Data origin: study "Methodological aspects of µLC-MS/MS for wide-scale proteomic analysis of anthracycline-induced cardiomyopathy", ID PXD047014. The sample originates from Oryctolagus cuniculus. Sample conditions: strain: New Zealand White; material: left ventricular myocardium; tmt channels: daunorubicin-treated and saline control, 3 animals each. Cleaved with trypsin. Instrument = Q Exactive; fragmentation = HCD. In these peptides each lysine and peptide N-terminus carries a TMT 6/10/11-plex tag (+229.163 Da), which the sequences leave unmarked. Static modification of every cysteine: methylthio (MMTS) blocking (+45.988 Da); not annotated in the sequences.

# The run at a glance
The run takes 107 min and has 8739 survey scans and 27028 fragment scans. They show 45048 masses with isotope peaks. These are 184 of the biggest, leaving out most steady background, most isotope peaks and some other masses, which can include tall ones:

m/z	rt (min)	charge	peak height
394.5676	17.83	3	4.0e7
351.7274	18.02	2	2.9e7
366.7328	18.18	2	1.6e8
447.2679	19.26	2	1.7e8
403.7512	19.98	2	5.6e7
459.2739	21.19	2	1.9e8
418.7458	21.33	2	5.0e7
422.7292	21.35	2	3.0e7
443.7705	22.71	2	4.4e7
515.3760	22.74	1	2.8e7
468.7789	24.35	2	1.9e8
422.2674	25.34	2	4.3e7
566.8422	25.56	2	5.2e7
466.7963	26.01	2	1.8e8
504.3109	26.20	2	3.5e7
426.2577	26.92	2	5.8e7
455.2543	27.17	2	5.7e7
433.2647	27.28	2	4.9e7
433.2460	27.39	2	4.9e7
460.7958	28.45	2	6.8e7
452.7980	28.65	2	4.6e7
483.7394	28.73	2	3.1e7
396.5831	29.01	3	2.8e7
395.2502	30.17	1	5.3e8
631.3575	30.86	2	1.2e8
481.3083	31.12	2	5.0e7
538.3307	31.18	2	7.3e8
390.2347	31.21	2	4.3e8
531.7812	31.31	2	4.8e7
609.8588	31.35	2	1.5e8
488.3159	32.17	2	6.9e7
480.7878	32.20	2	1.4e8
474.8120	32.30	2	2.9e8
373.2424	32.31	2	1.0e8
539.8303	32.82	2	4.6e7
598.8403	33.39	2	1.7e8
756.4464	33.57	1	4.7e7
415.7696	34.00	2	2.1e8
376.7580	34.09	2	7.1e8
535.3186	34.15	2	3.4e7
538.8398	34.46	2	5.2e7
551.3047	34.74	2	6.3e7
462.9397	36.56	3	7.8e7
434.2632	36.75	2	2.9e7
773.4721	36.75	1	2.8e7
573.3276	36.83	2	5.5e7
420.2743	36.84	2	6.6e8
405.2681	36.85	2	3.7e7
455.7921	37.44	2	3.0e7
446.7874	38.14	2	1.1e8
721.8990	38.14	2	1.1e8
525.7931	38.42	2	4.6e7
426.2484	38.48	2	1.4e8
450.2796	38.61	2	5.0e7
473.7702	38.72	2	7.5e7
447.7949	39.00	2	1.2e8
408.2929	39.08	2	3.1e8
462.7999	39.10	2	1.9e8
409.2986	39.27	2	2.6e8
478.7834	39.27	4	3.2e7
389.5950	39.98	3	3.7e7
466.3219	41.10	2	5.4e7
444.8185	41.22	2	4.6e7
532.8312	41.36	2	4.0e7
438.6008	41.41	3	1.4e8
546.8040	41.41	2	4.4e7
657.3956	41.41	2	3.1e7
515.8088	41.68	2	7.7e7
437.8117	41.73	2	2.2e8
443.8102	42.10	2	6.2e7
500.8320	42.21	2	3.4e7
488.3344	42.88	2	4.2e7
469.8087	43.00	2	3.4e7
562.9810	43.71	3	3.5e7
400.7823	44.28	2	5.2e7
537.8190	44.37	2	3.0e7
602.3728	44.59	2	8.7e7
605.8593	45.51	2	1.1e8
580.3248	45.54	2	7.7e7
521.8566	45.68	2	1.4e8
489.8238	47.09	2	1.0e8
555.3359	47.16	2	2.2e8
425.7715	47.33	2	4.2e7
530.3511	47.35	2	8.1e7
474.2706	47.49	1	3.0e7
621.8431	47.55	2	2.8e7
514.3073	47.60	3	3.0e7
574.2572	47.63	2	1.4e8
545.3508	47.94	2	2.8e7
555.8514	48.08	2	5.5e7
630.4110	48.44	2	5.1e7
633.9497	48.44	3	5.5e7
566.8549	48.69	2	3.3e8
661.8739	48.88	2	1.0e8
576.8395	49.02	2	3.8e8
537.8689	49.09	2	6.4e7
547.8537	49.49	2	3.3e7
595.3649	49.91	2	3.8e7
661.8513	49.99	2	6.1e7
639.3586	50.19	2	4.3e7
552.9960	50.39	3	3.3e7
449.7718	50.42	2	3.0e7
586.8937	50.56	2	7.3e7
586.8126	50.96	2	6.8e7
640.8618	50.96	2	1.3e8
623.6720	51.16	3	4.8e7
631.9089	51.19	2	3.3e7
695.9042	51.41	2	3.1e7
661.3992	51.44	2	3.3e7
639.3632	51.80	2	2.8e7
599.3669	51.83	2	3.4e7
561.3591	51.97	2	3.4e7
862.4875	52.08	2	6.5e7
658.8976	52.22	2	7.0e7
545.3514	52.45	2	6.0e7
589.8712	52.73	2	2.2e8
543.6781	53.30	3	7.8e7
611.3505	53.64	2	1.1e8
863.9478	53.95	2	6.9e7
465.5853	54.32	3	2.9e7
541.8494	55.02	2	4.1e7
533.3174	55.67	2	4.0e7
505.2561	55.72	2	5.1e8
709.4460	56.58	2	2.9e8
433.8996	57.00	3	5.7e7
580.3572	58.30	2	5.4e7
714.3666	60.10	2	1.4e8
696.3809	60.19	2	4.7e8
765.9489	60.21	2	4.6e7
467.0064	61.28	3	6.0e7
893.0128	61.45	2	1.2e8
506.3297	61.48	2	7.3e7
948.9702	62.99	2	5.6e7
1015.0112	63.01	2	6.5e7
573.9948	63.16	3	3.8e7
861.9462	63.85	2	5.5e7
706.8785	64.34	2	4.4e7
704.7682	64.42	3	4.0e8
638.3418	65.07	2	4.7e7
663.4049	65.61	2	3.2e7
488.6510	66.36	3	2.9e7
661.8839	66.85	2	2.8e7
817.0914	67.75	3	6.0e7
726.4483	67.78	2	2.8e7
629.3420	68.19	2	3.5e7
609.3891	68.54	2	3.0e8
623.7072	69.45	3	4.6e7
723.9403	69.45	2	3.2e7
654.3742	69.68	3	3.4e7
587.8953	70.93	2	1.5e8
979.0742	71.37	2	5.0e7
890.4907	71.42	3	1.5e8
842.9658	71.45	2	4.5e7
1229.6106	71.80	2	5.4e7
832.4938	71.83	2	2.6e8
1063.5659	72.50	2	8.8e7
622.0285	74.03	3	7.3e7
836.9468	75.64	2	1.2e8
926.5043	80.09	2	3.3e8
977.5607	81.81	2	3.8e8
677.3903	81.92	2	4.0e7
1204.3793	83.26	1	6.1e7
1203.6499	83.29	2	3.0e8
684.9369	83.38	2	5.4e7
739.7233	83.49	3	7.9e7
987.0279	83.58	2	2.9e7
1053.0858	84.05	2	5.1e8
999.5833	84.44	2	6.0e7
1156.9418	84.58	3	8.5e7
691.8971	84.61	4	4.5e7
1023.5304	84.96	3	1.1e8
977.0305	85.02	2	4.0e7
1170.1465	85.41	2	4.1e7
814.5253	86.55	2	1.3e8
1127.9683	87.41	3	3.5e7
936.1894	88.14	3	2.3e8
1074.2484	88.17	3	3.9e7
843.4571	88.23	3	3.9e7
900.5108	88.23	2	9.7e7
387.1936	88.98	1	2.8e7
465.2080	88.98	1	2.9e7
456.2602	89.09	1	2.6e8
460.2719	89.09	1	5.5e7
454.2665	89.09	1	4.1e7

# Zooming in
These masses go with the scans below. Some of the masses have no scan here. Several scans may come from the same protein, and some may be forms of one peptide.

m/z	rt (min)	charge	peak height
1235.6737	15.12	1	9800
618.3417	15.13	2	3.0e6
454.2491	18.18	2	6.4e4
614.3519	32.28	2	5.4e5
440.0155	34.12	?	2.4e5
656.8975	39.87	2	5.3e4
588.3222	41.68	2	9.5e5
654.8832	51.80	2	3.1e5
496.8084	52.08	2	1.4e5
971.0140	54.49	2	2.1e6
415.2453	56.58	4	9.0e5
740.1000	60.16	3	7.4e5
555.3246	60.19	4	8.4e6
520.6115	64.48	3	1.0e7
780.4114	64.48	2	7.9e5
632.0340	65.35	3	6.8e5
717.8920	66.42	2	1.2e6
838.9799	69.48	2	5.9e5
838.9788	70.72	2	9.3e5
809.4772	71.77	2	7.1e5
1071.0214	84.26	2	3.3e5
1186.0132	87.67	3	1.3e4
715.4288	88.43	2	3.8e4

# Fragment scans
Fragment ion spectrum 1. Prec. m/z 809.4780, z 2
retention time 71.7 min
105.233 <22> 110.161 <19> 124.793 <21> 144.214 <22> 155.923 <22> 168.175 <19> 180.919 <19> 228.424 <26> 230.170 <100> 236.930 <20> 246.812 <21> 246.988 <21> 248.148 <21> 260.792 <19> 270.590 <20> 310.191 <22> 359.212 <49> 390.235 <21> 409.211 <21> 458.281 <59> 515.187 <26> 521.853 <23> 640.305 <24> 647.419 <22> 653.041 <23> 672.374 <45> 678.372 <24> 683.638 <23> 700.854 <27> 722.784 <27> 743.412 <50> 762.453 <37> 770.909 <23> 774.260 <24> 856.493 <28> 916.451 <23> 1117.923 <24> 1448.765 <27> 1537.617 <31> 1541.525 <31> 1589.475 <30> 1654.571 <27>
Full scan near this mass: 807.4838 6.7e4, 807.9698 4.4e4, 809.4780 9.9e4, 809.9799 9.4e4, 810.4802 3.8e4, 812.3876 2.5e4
Proposed peptide: EVVDAIIESGK [99%]
Source protein: LanC-like protein 2 (LANCL2, A0A5F9CYI7)
Peak labels:
mz,ion
762.453,y5+
359.212,b1+
458.281,b2+
672.374,b4+
743.412,b5+
856.493,b6+
230.170,cleaved tag

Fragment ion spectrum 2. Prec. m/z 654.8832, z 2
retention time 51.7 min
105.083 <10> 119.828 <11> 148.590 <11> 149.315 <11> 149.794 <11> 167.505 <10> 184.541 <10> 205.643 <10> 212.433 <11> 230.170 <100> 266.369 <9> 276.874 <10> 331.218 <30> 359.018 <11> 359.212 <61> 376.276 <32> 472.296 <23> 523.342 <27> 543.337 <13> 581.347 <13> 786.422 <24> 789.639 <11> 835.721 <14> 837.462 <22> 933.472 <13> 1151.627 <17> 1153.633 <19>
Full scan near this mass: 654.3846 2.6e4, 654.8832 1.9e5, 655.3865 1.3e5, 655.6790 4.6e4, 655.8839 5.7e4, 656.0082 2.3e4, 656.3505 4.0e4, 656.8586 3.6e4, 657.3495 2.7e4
Proposed peptide: EIAQDFK [65%]
Source protein: Histone H3.3 (H3-3A, P84246), if the peptide is right
Peak labels:
mz,ion
376.276,y1+
523.342,y2+
837.462,y5+
359.212,b1+
472.296,b2+
543.337,b3+
786.422,b5+
933.472,b6+
331.218,a1+
230.170,cleaved tag

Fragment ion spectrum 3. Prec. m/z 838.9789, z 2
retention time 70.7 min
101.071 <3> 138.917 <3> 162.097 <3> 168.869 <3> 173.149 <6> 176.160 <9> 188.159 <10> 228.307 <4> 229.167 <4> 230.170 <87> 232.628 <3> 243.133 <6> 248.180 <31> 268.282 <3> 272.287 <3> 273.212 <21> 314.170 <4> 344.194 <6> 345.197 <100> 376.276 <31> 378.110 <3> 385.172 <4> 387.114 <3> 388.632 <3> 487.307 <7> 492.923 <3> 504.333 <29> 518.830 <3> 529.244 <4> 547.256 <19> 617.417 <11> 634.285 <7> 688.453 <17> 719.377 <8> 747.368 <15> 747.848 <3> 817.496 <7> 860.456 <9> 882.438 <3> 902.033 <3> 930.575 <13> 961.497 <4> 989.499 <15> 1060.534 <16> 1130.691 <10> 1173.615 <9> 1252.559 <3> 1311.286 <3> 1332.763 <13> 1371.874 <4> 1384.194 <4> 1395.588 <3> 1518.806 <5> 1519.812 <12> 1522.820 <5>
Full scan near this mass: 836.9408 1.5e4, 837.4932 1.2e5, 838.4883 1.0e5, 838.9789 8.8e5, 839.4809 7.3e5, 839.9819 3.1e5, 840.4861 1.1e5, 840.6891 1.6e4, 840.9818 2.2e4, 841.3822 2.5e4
Proposed peptide: N(+0.98)SDSILEAIQK [99%]
Source protein: NADH dehydrogenase [ubiquinone] flavoprotein 2, mitochondrial (NDUFV2, G1SY50)
Peak labels:
mz,ion
376.276,y1+
504.333,y2+
617.417,y3+
688.453,y4+
817.496,y5+
930.575,y6+
1130.691,y8+
1332.763,y10+
345.197,b1+
547.256,b3+
634.285,b4+
747.368,b5+
860.456,b6+
989.499,b7+
1060.534,b8+
1173.615,b9+
487.307,y2-NH3+
529.244,b3-H2O+
719.377,a5+
961.497,a7+
243.133,internal LE
314.170,internal LEA
101.071,immonium Q
230.170,cleaved tag

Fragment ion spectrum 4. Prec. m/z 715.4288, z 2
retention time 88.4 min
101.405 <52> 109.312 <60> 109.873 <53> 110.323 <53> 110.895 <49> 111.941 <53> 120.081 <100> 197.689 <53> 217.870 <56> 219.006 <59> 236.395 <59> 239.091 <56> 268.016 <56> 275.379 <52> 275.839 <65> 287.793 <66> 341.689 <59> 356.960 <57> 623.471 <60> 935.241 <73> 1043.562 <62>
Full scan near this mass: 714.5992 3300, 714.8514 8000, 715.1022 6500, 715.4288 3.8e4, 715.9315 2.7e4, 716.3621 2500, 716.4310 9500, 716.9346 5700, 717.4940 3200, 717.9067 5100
Proposed peptide: no peptide assigned

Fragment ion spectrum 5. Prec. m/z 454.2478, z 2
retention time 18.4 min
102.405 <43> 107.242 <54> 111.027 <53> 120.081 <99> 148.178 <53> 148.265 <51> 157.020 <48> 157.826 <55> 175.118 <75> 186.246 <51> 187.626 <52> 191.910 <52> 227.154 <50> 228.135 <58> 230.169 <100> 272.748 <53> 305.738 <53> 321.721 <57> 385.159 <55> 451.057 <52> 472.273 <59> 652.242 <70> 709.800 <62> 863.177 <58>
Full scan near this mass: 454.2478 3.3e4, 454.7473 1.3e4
Proposed peptide: unknown

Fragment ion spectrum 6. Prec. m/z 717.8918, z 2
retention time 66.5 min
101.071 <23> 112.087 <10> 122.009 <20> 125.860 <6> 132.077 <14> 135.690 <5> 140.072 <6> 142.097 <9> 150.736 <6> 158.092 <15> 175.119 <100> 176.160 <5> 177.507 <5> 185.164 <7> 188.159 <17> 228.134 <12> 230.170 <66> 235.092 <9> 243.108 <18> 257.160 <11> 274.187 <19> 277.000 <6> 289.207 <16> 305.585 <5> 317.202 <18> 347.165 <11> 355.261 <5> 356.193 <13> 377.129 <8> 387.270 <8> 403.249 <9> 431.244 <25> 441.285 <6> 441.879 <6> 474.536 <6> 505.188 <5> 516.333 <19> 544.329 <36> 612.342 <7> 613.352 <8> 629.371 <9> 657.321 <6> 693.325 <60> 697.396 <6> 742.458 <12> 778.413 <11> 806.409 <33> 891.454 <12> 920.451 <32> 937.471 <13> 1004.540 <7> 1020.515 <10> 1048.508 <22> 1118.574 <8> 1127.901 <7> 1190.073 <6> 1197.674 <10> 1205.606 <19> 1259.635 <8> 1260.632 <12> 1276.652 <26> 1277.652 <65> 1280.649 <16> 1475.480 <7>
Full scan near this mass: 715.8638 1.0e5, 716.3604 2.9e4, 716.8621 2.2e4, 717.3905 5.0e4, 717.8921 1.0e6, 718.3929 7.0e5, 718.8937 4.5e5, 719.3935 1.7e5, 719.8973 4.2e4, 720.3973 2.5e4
Proposed peptide: SNLCINQIVR [99%]
Source protein: Isovaleryl-CoA dehydrogenase, mitochondrial (IVD, G1SW97)
Peak labels:
mz,ion
175.119,y1+
274.187,y2+
387.270,y3+
629.371,y5+
742.458,y6+
891.454,y7+
1004.540,y8+
1118.574,y9+
317.202,b1+
431.244,b2+
544.329,b3+
693.325,b4+
806.409,b5+
920.451,b6+
1048.508,b7+
158.092,y1-NH3+
257.160,y2-NH3+
612.342,y5-NH3+
289.207,a1+
403.249,a2+
516.333,a3+
778.413,a5+
1020.515,a7+
228.134,internal NL
243.108,internal NQ
356.193,internal INQ
377.129,internal NLC
505.188,internal CINQ
101.071,immonium Q
112.087,immonium R-NH3
230.170,cleaved tag

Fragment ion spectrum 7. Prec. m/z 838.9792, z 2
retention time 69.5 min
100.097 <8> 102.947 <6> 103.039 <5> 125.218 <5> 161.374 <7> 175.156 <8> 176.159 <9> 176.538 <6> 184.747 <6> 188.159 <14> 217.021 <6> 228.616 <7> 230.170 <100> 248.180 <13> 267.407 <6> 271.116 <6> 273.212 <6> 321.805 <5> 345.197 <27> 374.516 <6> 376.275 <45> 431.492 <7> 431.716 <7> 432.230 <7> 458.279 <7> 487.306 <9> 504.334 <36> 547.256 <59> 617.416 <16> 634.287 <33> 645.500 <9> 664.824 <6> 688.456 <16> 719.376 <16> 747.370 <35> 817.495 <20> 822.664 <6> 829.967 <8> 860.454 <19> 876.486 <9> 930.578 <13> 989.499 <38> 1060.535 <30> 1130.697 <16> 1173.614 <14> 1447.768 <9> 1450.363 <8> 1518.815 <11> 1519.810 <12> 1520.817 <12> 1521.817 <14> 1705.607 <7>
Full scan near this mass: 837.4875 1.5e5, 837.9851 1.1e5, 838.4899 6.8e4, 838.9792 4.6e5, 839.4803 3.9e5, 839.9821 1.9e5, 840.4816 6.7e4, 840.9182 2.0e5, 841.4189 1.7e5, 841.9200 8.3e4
Same precursor as scan 3. The peaks in common include scan 3's b9+, y1+, y2+, y3+, y4+, y5+, y6+ and y8+.
Proposed peptide: N(+0.98)SDSILEAIQK [99%]
Source protein: NADH dehydrogenase [ubiquinone] flavoprotein 2, mitochondrial (NDUFV2, G1SY50)
Peak labels:
mz,ion
376.275,y1+
504.334,y2+
617.416,y3+
688.456,y4+
817.495,y5+
930.578,y6+
1130.697,y8+
345.197,b1+
432.230,b2+
547.256,b3+
634.287,b4+
747.370,b5+
860.454,b6+
989.499,b7+
1060.535,b8+
1173.614,b9+
487.306,y2-NH3+
719.376,a5+
829.967,precursor-H2O++
230.170,cleaved tag

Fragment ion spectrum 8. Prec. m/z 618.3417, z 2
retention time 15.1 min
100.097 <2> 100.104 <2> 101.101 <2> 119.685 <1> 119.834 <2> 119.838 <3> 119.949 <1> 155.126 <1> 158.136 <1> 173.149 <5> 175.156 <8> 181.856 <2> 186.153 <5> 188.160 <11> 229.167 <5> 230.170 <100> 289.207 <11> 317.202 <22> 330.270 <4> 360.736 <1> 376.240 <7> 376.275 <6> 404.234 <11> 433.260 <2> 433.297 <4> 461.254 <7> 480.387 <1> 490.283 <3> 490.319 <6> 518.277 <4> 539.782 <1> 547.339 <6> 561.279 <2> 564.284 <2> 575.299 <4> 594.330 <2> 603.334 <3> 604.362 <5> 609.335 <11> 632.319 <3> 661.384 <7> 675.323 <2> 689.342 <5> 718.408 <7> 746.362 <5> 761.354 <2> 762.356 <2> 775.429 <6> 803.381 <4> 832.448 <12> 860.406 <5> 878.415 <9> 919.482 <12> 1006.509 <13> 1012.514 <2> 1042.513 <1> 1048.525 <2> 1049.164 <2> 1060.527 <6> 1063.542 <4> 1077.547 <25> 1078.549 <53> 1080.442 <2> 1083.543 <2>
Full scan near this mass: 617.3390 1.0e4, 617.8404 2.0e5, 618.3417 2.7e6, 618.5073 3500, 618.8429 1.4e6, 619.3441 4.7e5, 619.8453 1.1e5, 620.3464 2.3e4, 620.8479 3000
Proposed peptide: SSGGGGGGGGK [99%]
Source protein: AFG3 like matrix AAA peptidase subunit 2 (AFG3L2, G1TAC3)
Peak labels:
mz,ion
376.275,y1+
433.297,y2+
490.319,y3+
547.339,y4+
604.362,y5+
661.384,y6+
718.408,y7+
775.429,y8+
832.448,y9+
919.482,y10+
317.202,b1+
404.234,b2+
461.254,b3+
518.277,b4+
575.299,b5+
632.319,b6+
689.342,b7+
746.362,b8+
803.381,b9+
860.406,b10+
289.207,a1+
376.240,a2+
433.260,a3+
490.283,a4+
609.335,precursor-H2O++
230.170,cleaved tag

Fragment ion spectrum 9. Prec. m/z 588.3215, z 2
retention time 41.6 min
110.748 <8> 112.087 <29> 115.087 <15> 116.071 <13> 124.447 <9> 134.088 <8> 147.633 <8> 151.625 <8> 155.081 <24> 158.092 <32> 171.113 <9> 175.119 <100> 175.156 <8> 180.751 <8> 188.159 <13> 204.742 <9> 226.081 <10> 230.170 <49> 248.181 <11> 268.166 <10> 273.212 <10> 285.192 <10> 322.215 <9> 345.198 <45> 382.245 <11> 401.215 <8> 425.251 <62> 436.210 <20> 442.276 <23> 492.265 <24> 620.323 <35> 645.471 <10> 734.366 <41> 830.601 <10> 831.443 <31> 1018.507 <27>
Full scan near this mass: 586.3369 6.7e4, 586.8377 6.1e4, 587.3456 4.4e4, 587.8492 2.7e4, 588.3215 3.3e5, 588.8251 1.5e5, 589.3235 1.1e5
Proposed peptide: DFQNPGLR [75%]
Source protein: Small integral membrane protein 8 (SMIM8, A0A5F9C999), if the peptide is right
Peak labels:
mz,ion
175.119,y1+
442.276,y4+
831.443,y7+
345.198,b1+
492.265,b2+
620.323,b3+
734.366,b4+
158.092,y1-NH3+
425.251,y4-NH3+
155.081,internal PG
171.113,internal GL
268.166,internal PGL
112.087,immonium R-NH3
230.170,cleaved tag

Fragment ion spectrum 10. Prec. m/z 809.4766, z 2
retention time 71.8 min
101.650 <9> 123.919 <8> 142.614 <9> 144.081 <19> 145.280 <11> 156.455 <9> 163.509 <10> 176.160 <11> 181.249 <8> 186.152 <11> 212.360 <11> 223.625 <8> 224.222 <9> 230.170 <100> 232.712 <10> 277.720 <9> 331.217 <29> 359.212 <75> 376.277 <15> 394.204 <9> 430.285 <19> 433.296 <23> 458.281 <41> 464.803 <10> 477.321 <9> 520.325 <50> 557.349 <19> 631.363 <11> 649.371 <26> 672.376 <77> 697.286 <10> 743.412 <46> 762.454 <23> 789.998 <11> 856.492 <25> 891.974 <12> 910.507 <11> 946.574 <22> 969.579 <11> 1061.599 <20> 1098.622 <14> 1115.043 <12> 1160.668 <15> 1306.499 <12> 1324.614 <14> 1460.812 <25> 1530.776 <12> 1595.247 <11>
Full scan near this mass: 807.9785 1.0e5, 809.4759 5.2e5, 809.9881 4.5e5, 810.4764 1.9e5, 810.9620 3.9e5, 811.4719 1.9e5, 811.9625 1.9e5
The same precursor as scan 1 and at about the same time. Recurring here: that scan's b1+, b2+, b4+, b5+, b6+ and y5+.
Proposed peptide: EVVDAIIESGK [99%]
Source protein: LanC-like protein 2 (LANCL2, A0A5F9CYI7)
Peak labels:
mz,ion
376.277,y1+
433.296,y2+
520.325,y3+
649.371,y4+
762.454,y5+
946.574,y7+
1061.599,y8+
1160.668,y9+
359.212,b1+
458.281,b2+
557.349,b3+
672.376,b4+
743.412,b5+
856.492,b6+
969.579,b7+
1098.622,b8+
631.363,y4-H2O+
331.217,a1+
430.285,a2+
230.170,cleaved tag

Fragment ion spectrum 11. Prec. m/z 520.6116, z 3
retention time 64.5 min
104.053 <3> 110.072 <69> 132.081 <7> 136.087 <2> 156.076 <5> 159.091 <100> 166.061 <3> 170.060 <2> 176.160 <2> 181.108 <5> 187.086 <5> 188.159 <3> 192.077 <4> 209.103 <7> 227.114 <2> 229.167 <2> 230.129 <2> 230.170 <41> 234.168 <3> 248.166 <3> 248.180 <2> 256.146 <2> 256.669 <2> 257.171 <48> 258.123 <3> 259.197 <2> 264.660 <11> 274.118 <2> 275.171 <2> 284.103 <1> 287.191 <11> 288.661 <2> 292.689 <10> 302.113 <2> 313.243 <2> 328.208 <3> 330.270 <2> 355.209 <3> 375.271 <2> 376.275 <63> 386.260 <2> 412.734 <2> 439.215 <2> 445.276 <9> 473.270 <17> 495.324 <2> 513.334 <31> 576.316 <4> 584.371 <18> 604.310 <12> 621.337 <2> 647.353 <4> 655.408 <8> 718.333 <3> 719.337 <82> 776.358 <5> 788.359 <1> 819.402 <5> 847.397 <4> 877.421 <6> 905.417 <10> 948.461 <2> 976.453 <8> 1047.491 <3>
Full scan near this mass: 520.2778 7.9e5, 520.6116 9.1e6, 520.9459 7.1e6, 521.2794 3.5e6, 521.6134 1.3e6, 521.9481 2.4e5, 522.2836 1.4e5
Proposed peptide: GWMDWAAHK [99%]
Source protein: Protein NDRG2 (NDRG2, A0A5F9CRD1)
Peak labels:
mz,ion
376.275,y1+
513.334,y2+
257.171,y2++
584.371,y3+
292.689,y3++
655.408,y4+
328.208,y4++
287.191,b1+
473.270,b2+
604.310,b3+
719.337,b4+
905.417,b5+
976.453,b6+
1047.491,b7+
495.324,y2-H2O+
412.734,y5-NH3++
259.197,a1+
445.276,a2+
576.316,a3+
877.421,a5+
948.461,a6+
181.108,internal AH-CO
209.103,internal AH
230.129,internal WA-CO
258.123,internal WA
274.118,internal DW-CO
302.113,internal DW
104.053,immonium M
110.072,immonium H
159.091,immonium W
230.170,cleaved tag

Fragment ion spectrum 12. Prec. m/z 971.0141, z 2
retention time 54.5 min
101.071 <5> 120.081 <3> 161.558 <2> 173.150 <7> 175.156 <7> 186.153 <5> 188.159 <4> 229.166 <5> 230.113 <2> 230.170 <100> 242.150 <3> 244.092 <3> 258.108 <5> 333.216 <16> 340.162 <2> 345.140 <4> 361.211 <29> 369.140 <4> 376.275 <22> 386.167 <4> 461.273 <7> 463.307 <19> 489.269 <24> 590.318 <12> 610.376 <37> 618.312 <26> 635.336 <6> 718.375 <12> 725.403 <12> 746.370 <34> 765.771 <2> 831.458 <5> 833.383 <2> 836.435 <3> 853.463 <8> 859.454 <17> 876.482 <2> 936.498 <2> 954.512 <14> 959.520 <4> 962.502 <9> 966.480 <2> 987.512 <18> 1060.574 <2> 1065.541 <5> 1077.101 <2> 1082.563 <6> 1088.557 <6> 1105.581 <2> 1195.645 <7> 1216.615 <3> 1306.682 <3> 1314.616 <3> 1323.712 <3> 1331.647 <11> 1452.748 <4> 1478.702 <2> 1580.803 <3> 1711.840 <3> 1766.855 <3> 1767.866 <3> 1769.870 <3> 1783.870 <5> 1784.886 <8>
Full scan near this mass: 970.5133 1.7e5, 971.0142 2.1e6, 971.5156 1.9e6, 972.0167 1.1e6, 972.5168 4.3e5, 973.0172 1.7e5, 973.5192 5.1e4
Proposed peptide: MQEQLQTQDFSK [99%]
Source protein: EH domain-containing protein 1 (EHD1, U3KMU7)
Peak labels:
mz,ion
376.275,y1+
463.307,y2+
610.376,y3+
725.403,y4+
853.463,y5+
954.512,y6+
1082.563,y7+
1195.645,y8+
1323.712,y9+
1452.748,y10+
1580.803,y11+
361.211,b1+
489.269,b2+
618.312,b3+
746.370,b4+
859.454,b5+
987.512,b6+
1088.557,b7+
1216.615,b8+
1331.647,b9+
1478.702,b10+
836.435,y5-NH3+
936.498,y6-H2O+
1065.541,y7-NH3+
1306.682,y9-NH3+
1314.616,b9-NH3+
333.216,a1+
461.273,a2+
590.318,a3+
718.375,a4+
831.458,a5+
959.520,a6+
962.502,precursor-NH3++
230.113,internal QT
242.150,internal QL
244.092,internal QD
258.108,internal QE
345.140,internal TQD
386.167,internal QEQ
101.071,immonium Q
120.081,immonium F
230.170,cleaved tag

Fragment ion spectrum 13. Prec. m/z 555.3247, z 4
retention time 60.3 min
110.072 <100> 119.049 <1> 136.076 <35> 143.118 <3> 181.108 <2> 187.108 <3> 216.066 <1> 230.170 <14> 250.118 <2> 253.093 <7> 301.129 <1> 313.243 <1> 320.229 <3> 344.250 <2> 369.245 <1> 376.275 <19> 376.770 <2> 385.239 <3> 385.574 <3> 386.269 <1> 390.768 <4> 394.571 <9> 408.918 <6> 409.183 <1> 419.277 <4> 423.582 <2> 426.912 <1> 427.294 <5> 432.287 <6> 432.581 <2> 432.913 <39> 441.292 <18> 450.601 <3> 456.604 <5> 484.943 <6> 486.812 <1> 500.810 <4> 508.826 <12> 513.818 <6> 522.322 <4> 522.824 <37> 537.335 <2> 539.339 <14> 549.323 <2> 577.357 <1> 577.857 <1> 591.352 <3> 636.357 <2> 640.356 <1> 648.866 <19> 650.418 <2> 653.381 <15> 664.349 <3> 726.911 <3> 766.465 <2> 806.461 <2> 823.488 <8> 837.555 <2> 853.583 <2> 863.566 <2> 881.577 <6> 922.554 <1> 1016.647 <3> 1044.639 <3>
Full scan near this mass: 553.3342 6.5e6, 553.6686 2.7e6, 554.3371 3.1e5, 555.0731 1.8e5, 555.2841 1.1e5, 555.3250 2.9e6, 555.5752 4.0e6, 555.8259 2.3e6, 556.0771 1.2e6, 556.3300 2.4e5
Proposed peptide: RPAILTYHDVGLNYK [99%]
Source protein: Protein NDRG2 (NDRG2, A0A5F9CRD1)
Peak labels:
mz,ion
376.275,y1+
539.339,y2+
653.381,y3+
766.465,y4+
823.488,y5+
922.554,y6+
386.269,b1+
390.768,b5++
881.577,b6+
441.292,b6++
1044.639,b7+
522.824,b7++
591.352,b8++
394.571,b8+++
648.866,b9++
432.913,b9+++
726.911,b11++
484.943,b11+++
636.357,y3-NH3+
806.461,y5-NH3+
537.335,b3-NH3+
650.418,b4-NH3+
863.566,b6-H2O+
432.287,b6-H2O++
513.818,b7-H2O++
640.356,b9-NH3++
853.583,a6+
1016.647,a7+
253.093,internal HD
301.129,internal YH
409.183,internal HDVG
110.072,immonium H
136.076,immonium Y
230.170,cleaved tag

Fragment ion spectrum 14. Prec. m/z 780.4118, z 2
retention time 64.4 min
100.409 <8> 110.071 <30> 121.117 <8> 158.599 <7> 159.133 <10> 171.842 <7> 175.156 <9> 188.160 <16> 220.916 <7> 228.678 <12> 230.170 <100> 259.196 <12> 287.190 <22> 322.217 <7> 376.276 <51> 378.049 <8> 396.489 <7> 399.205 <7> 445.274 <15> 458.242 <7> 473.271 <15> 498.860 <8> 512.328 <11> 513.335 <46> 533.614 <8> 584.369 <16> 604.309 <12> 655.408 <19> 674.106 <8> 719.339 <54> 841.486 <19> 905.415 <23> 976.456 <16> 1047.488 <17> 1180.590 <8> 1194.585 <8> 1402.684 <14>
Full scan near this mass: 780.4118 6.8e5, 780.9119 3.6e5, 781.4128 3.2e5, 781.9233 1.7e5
Same neutral mass as scan 11, at another charge and at about the same time. Shared peaks include scan 11's b4+, b5+, b6+, b7+, y1+, y2+, y3+ and y4+.
Proposed peptide: GWMDWAAHK [99%]
Source protein: Protein NDRG2 (NDRG2, A0A5F9CRD1)
Peak labels:
mz,ion
376.276,y1+
513.335,y2+
584.369,y3+
655.408,y4+
841.486,y5+
287.190,b1+
473.271,b2+
604.309,b3+
719.339,b4+
905.415,b5+
976.456,b6+
1047.488,b7+
259.196,a1+
445.274,a2+
110.071,immonium H
230.170,cleaved tag

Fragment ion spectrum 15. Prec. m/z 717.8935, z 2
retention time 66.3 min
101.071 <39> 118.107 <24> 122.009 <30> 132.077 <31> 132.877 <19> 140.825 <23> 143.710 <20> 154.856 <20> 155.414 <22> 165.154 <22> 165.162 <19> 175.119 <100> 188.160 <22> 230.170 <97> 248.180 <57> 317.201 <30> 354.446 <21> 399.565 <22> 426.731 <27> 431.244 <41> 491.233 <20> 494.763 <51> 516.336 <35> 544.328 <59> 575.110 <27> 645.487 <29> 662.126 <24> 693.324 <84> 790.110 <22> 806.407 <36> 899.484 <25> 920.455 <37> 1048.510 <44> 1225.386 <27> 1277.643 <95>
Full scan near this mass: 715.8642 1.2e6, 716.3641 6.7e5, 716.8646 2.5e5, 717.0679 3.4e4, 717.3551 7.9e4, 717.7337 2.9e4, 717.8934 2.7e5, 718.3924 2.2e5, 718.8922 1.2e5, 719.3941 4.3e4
Same precursor as scan 6 and at about the same time. Shared peaks include that scan's b1+, b2+, b3+, b4+, b5+, b6+, b7+ and y1+.
Proposed peptide: SNLCINQIVR [99%]
Source protein: Isovaleryl-CoA dehydrogenase, mitochondrial (IVD, G1SW97)
Peak labels:
mz,ion
175.119,y1+
317.201,b1+
431.244,b2+
544.328,b3+
693.324,b4+
806.407,b5+
920.455,b6+
1048.510,b7+
516.336,a3+
101.071,immonium Q
230.170,cleaved tag

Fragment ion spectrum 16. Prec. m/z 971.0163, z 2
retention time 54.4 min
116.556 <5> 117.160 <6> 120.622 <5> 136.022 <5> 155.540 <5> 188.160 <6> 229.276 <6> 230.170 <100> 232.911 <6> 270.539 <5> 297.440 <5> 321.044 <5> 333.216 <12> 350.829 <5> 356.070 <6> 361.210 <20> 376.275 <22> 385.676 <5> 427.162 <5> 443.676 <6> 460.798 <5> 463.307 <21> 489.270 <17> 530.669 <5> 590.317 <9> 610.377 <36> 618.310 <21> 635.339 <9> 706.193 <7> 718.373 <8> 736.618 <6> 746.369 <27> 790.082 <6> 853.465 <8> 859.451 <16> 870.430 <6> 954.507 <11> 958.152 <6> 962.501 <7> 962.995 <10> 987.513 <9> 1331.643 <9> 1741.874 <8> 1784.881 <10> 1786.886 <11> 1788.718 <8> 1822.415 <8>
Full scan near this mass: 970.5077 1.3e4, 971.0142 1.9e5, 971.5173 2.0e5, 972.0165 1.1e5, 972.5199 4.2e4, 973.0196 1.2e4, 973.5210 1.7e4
Same precursor as scan 12 and at about the same time. The peaks in common include that scan's b5+, b6+, b9+, y1+, y2+, y3+, y5+ and y6+.
Proposed peptide: MQEQLQTQDFSK [99%]
Source protein: EH domain-containing protein 1 (EHD1, U3KMU7)
Peak labels:
mz,ion
376.275,y1+
463.307,y2+
610.377,y3+
853.465,y5+
954.507,y6+
361.210,b1+
489.270,b2+
618.310,b3+
746.369,b4+
859.451,b5+
987.513,b6+
1331.643,b9+
333.216,a1+
590.317,a3+
718.373,a4+
962.501,precursor-NH3++
230.170,cleaved tag
962.995,precursor-NH3++ isotope

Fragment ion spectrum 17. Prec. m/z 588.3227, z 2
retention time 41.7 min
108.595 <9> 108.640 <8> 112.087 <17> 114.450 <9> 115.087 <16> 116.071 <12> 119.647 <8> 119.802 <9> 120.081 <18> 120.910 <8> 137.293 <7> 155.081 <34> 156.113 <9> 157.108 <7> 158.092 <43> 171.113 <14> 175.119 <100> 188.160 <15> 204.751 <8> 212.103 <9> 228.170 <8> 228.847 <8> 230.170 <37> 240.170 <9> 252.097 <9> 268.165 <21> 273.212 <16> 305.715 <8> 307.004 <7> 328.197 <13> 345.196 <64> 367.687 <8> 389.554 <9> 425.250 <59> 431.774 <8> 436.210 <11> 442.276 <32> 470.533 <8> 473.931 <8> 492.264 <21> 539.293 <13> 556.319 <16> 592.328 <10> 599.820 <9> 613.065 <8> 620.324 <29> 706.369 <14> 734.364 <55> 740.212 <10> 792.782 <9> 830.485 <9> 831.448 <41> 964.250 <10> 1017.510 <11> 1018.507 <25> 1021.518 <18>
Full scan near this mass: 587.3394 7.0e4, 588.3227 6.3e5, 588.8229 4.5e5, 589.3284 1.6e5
Proposed peptide: DFQNPGLR [75%]
Source protein: Small integral membrane protein 8 (SMIM8, A0A5F9C999), if the peptide is right
Peak labels:
mz,ion
175.119,y1+
442.276,y4+
556.319,y5+
831.448,y7+
345.196,b1+
492.264,b2+
620.324,b3+
734.364,b4+
157.108,y1-H2O+
158.092,y1-NH3+
328.197,y3-NH3+
425.250,y4-NH3+
539.293,y5-NH3+
592.328,a3+
706.369,a4+
155.081,internal PG
171.113,internal GL
212.103,internal NP
268.165,internal PGL
112.087,immonium R-NH3
120.081,immonium F
230.170,cleaved tag

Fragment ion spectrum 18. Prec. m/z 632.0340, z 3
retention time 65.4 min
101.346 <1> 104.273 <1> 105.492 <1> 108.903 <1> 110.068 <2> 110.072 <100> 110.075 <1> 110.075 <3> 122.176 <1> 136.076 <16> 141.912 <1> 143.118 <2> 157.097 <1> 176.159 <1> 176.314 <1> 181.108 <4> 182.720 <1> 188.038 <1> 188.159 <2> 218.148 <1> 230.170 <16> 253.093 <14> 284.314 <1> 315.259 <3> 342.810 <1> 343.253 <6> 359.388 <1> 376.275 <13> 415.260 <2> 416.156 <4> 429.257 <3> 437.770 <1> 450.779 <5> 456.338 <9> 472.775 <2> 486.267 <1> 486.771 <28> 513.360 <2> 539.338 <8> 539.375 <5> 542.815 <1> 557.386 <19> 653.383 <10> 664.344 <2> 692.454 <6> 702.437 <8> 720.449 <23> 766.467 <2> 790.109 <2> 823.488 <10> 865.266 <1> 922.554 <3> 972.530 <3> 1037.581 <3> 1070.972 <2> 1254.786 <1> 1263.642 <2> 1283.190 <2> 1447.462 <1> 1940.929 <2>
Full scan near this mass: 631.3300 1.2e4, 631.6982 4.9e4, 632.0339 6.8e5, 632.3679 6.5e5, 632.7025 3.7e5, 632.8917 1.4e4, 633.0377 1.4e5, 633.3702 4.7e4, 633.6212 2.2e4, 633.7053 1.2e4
Relative to scan 13, the neutral mass is about 324.19 Da lighter. Recurring here: that scan's y1+, y2+, y3+, y4+, y5+ and y6+. Shifted by that mass, divided by the ion's charge: that scan's b6+ to 557.386 (b3+ here), b7+ to 720.449 (b4+ here), b8++ to 429.257 (b5++ here), b9++ to 486.771 (b6++ here).
Proposed peptide: ILTYHDVGLNYK [99%]
Source protein: Protein NDRG2 (NDRG2, A0A5F9CRD1)
Peak labels:
mz,ion
376.275,y1+
539.338,y2+
653.383,y3+
766.467,y4+
823.488,y5+
922.554,y6+
1037.581,y7+
343.253,b1+
456.338,b2+
557.386,b3+
720.449,b4+
429.257,b5++
972.530,b6+
486.771,b6++
539.375,b3-H2O+
702.437,b4-H2O+
315.259,a1+
692.454,a4+
157.097,internal VG
253.093,internal HD
416.156,internal YHD
110.072,immonium H
136.076,immonium Y
230.170,cleaved tag

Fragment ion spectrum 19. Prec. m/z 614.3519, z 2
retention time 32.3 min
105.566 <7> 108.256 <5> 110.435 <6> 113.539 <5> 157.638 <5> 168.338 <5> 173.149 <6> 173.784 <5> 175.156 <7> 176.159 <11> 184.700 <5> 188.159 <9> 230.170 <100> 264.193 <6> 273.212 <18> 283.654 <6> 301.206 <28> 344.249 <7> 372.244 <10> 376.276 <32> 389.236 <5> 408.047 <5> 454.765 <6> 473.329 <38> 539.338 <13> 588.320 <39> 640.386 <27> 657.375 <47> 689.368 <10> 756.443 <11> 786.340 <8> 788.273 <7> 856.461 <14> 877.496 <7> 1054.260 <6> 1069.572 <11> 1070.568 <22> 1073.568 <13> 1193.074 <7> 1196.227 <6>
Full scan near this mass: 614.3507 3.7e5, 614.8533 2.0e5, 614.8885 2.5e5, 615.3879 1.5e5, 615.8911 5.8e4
Proposed peptide: AATDTYK [99%]
Source protein: Lymphocyte antigen 96 (TMEM70, A0A5F9CW20)
Peak labels:
mz,ion
376.276,y1+
539.338,y2+
640.386,y3+
856.461,y5+
301.206,b1+
372.244,b2+
588.320,b4+
689.368,b5+
273.212,a1+
344.249,a2+
230.170,cleaved tag

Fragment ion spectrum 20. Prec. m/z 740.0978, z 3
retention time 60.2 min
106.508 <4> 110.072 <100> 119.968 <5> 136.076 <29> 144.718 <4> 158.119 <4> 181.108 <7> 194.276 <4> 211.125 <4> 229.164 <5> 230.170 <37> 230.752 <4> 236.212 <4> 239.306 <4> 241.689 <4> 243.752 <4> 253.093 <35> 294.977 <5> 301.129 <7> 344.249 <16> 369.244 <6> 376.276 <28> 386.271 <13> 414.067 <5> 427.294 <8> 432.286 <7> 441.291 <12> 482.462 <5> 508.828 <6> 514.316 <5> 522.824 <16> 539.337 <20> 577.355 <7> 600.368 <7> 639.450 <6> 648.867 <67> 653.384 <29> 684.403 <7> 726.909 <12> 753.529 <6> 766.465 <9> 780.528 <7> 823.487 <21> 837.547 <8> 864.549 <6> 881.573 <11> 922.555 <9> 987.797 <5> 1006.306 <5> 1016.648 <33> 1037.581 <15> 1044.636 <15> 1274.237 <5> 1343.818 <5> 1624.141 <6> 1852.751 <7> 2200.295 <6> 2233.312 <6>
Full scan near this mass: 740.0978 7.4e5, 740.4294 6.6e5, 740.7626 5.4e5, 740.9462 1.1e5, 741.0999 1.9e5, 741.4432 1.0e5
Same neutral mass as scan 13, at another charge and at about the same time. The peaks in common include that scan's b9++, b11++, y1+, y2+, y3+, y4+, y5+ and y6+.
Proposed peptide: RPAILTYHDVGLNYK [99%]
Source protein: Protein NDRG2 (NDRG2, A0A5F9CRD1)
Peak labels:
mz,ion
376.276,y1+
539.337,y2+
653.384,y3+
766.465,y4+
823.487,y5+
922.555,y6+
1037.581,y7+
386.271,b1+
780.528,b5+
881.573,b6+
441.291,b6++
1044.636,b7+
522.824,b7++
648.867,b9++
726.909,b11++
864.549,b6-NH3+
432.286,b6-H2O++
514.316,b7-NH3++
1016.648,a7+
253.093,internal HD
301.129,internal YH
110.072,immonium H
136.076,immonium Y
230.170,cleaved tag

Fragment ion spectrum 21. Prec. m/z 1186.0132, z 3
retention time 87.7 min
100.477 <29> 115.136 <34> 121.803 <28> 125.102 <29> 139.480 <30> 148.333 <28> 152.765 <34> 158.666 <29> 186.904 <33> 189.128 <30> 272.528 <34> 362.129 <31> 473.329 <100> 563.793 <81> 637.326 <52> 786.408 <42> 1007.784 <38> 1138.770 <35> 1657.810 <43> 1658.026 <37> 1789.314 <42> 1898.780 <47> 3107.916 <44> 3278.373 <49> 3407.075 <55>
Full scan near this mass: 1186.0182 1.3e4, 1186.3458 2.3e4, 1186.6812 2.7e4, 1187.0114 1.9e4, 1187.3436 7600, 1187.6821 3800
Proposed peptide: FGHSQTPAAFLSALLPSQPPPAAVNALGLPK [60%]
Source protein: Palladin (PALLD, A0A5F9DF02), if the peptide is right
Peak labels:
mz,ion
473.329,y2+
786.408,b5+
563.793,b9++
637.326,b10++

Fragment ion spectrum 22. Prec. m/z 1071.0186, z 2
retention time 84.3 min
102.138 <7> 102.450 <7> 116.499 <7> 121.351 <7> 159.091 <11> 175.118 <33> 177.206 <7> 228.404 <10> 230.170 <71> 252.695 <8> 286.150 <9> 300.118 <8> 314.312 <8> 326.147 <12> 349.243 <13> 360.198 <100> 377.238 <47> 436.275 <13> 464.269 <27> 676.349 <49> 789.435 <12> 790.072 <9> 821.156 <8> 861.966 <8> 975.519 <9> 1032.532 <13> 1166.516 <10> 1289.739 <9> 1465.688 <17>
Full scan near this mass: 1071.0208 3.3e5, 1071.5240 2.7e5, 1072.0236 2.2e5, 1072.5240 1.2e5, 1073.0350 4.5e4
Proposed peptide: FSPDLWGVSVCTVDGQR [99%]
Source protein: glutaminase (GLS, A0A5F9CZ69)
Peak labels:
mz,ion
175.118,y1+
360.198,y3+
1465.688,y13+
377.238,b1+
464.269,b2+
676.349,b4+
789.435,b5+
975.519,b6+
1032.532,b7+
286.150,y2-NH3+
349.243,a1+
436.275,a2+
300.118,internal SPD
159.091,immonium W
230.170,cleaved tag

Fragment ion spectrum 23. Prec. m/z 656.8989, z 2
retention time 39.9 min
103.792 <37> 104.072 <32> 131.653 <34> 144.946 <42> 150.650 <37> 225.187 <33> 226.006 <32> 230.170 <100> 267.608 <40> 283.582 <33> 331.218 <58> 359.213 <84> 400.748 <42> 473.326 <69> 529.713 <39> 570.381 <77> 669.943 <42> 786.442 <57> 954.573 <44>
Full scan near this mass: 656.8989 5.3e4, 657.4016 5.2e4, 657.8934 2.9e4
Proposed peptide: not identified

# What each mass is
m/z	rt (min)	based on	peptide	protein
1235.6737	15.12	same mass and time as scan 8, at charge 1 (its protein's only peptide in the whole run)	SSGGGGGGGGK	AFG3L2 (rests on one peptide)
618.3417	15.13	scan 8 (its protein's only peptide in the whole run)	SSGGGGGGGGK	AFG3L2 (rests on one peptide)
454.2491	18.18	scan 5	unknown	-
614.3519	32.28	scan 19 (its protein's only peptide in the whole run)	AATDTYK	TMEM70 (rests on one peptide)
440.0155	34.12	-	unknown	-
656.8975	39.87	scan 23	unknown	-
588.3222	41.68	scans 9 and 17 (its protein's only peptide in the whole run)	DFQNPGLR (uncertain)	SMIM8, if the peptide is right (rests on one peptide)
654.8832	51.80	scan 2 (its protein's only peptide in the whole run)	EIAQDFK (uncertain)	H3-3A, if the peptide is right (rests on one peptide)
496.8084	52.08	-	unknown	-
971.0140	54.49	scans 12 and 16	MQEQLQTQDFSK	EHD1
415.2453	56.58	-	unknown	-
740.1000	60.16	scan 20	RPAILTYHDVGLNYK	NDRG2
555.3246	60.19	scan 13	RPAILTYHDVGLNYK	NDRG2
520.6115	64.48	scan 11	GWMDWAAHK	NDRG2
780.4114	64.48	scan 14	GWMDWAAHK	NDRG2
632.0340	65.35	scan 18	ILTYHDVGLNYK	NDRG2
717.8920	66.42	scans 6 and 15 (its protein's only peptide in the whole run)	SNLCINQIVR	IVD (rests on one peptide)
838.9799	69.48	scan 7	N(+0.98)SDSILEAIQK	NDUFV2
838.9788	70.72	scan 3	N(+0.98)SDSILEAIQK	NDUFV2
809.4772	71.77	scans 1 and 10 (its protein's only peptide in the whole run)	EVVDAIIESGK	LANCL2 (rests on one peptide)
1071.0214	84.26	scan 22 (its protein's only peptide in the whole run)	FSPDLWGVSVCTVDGQR	GLS (rests on one peptide)
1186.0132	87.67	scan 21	FGHSQTPAAFLSALLPSQPPPAAVNALGLPK (uncertain)	PALLD, if the peptide is right
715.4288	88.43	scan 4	unknown	-

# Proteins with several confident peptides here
- Scans 11, 13, 14, 18 and 20: 3 peptides of Protein NDRG2 (NDRG2, A0A5F9CRD1). These scans cover residues 131-145 and 246-254 of its 440 residues.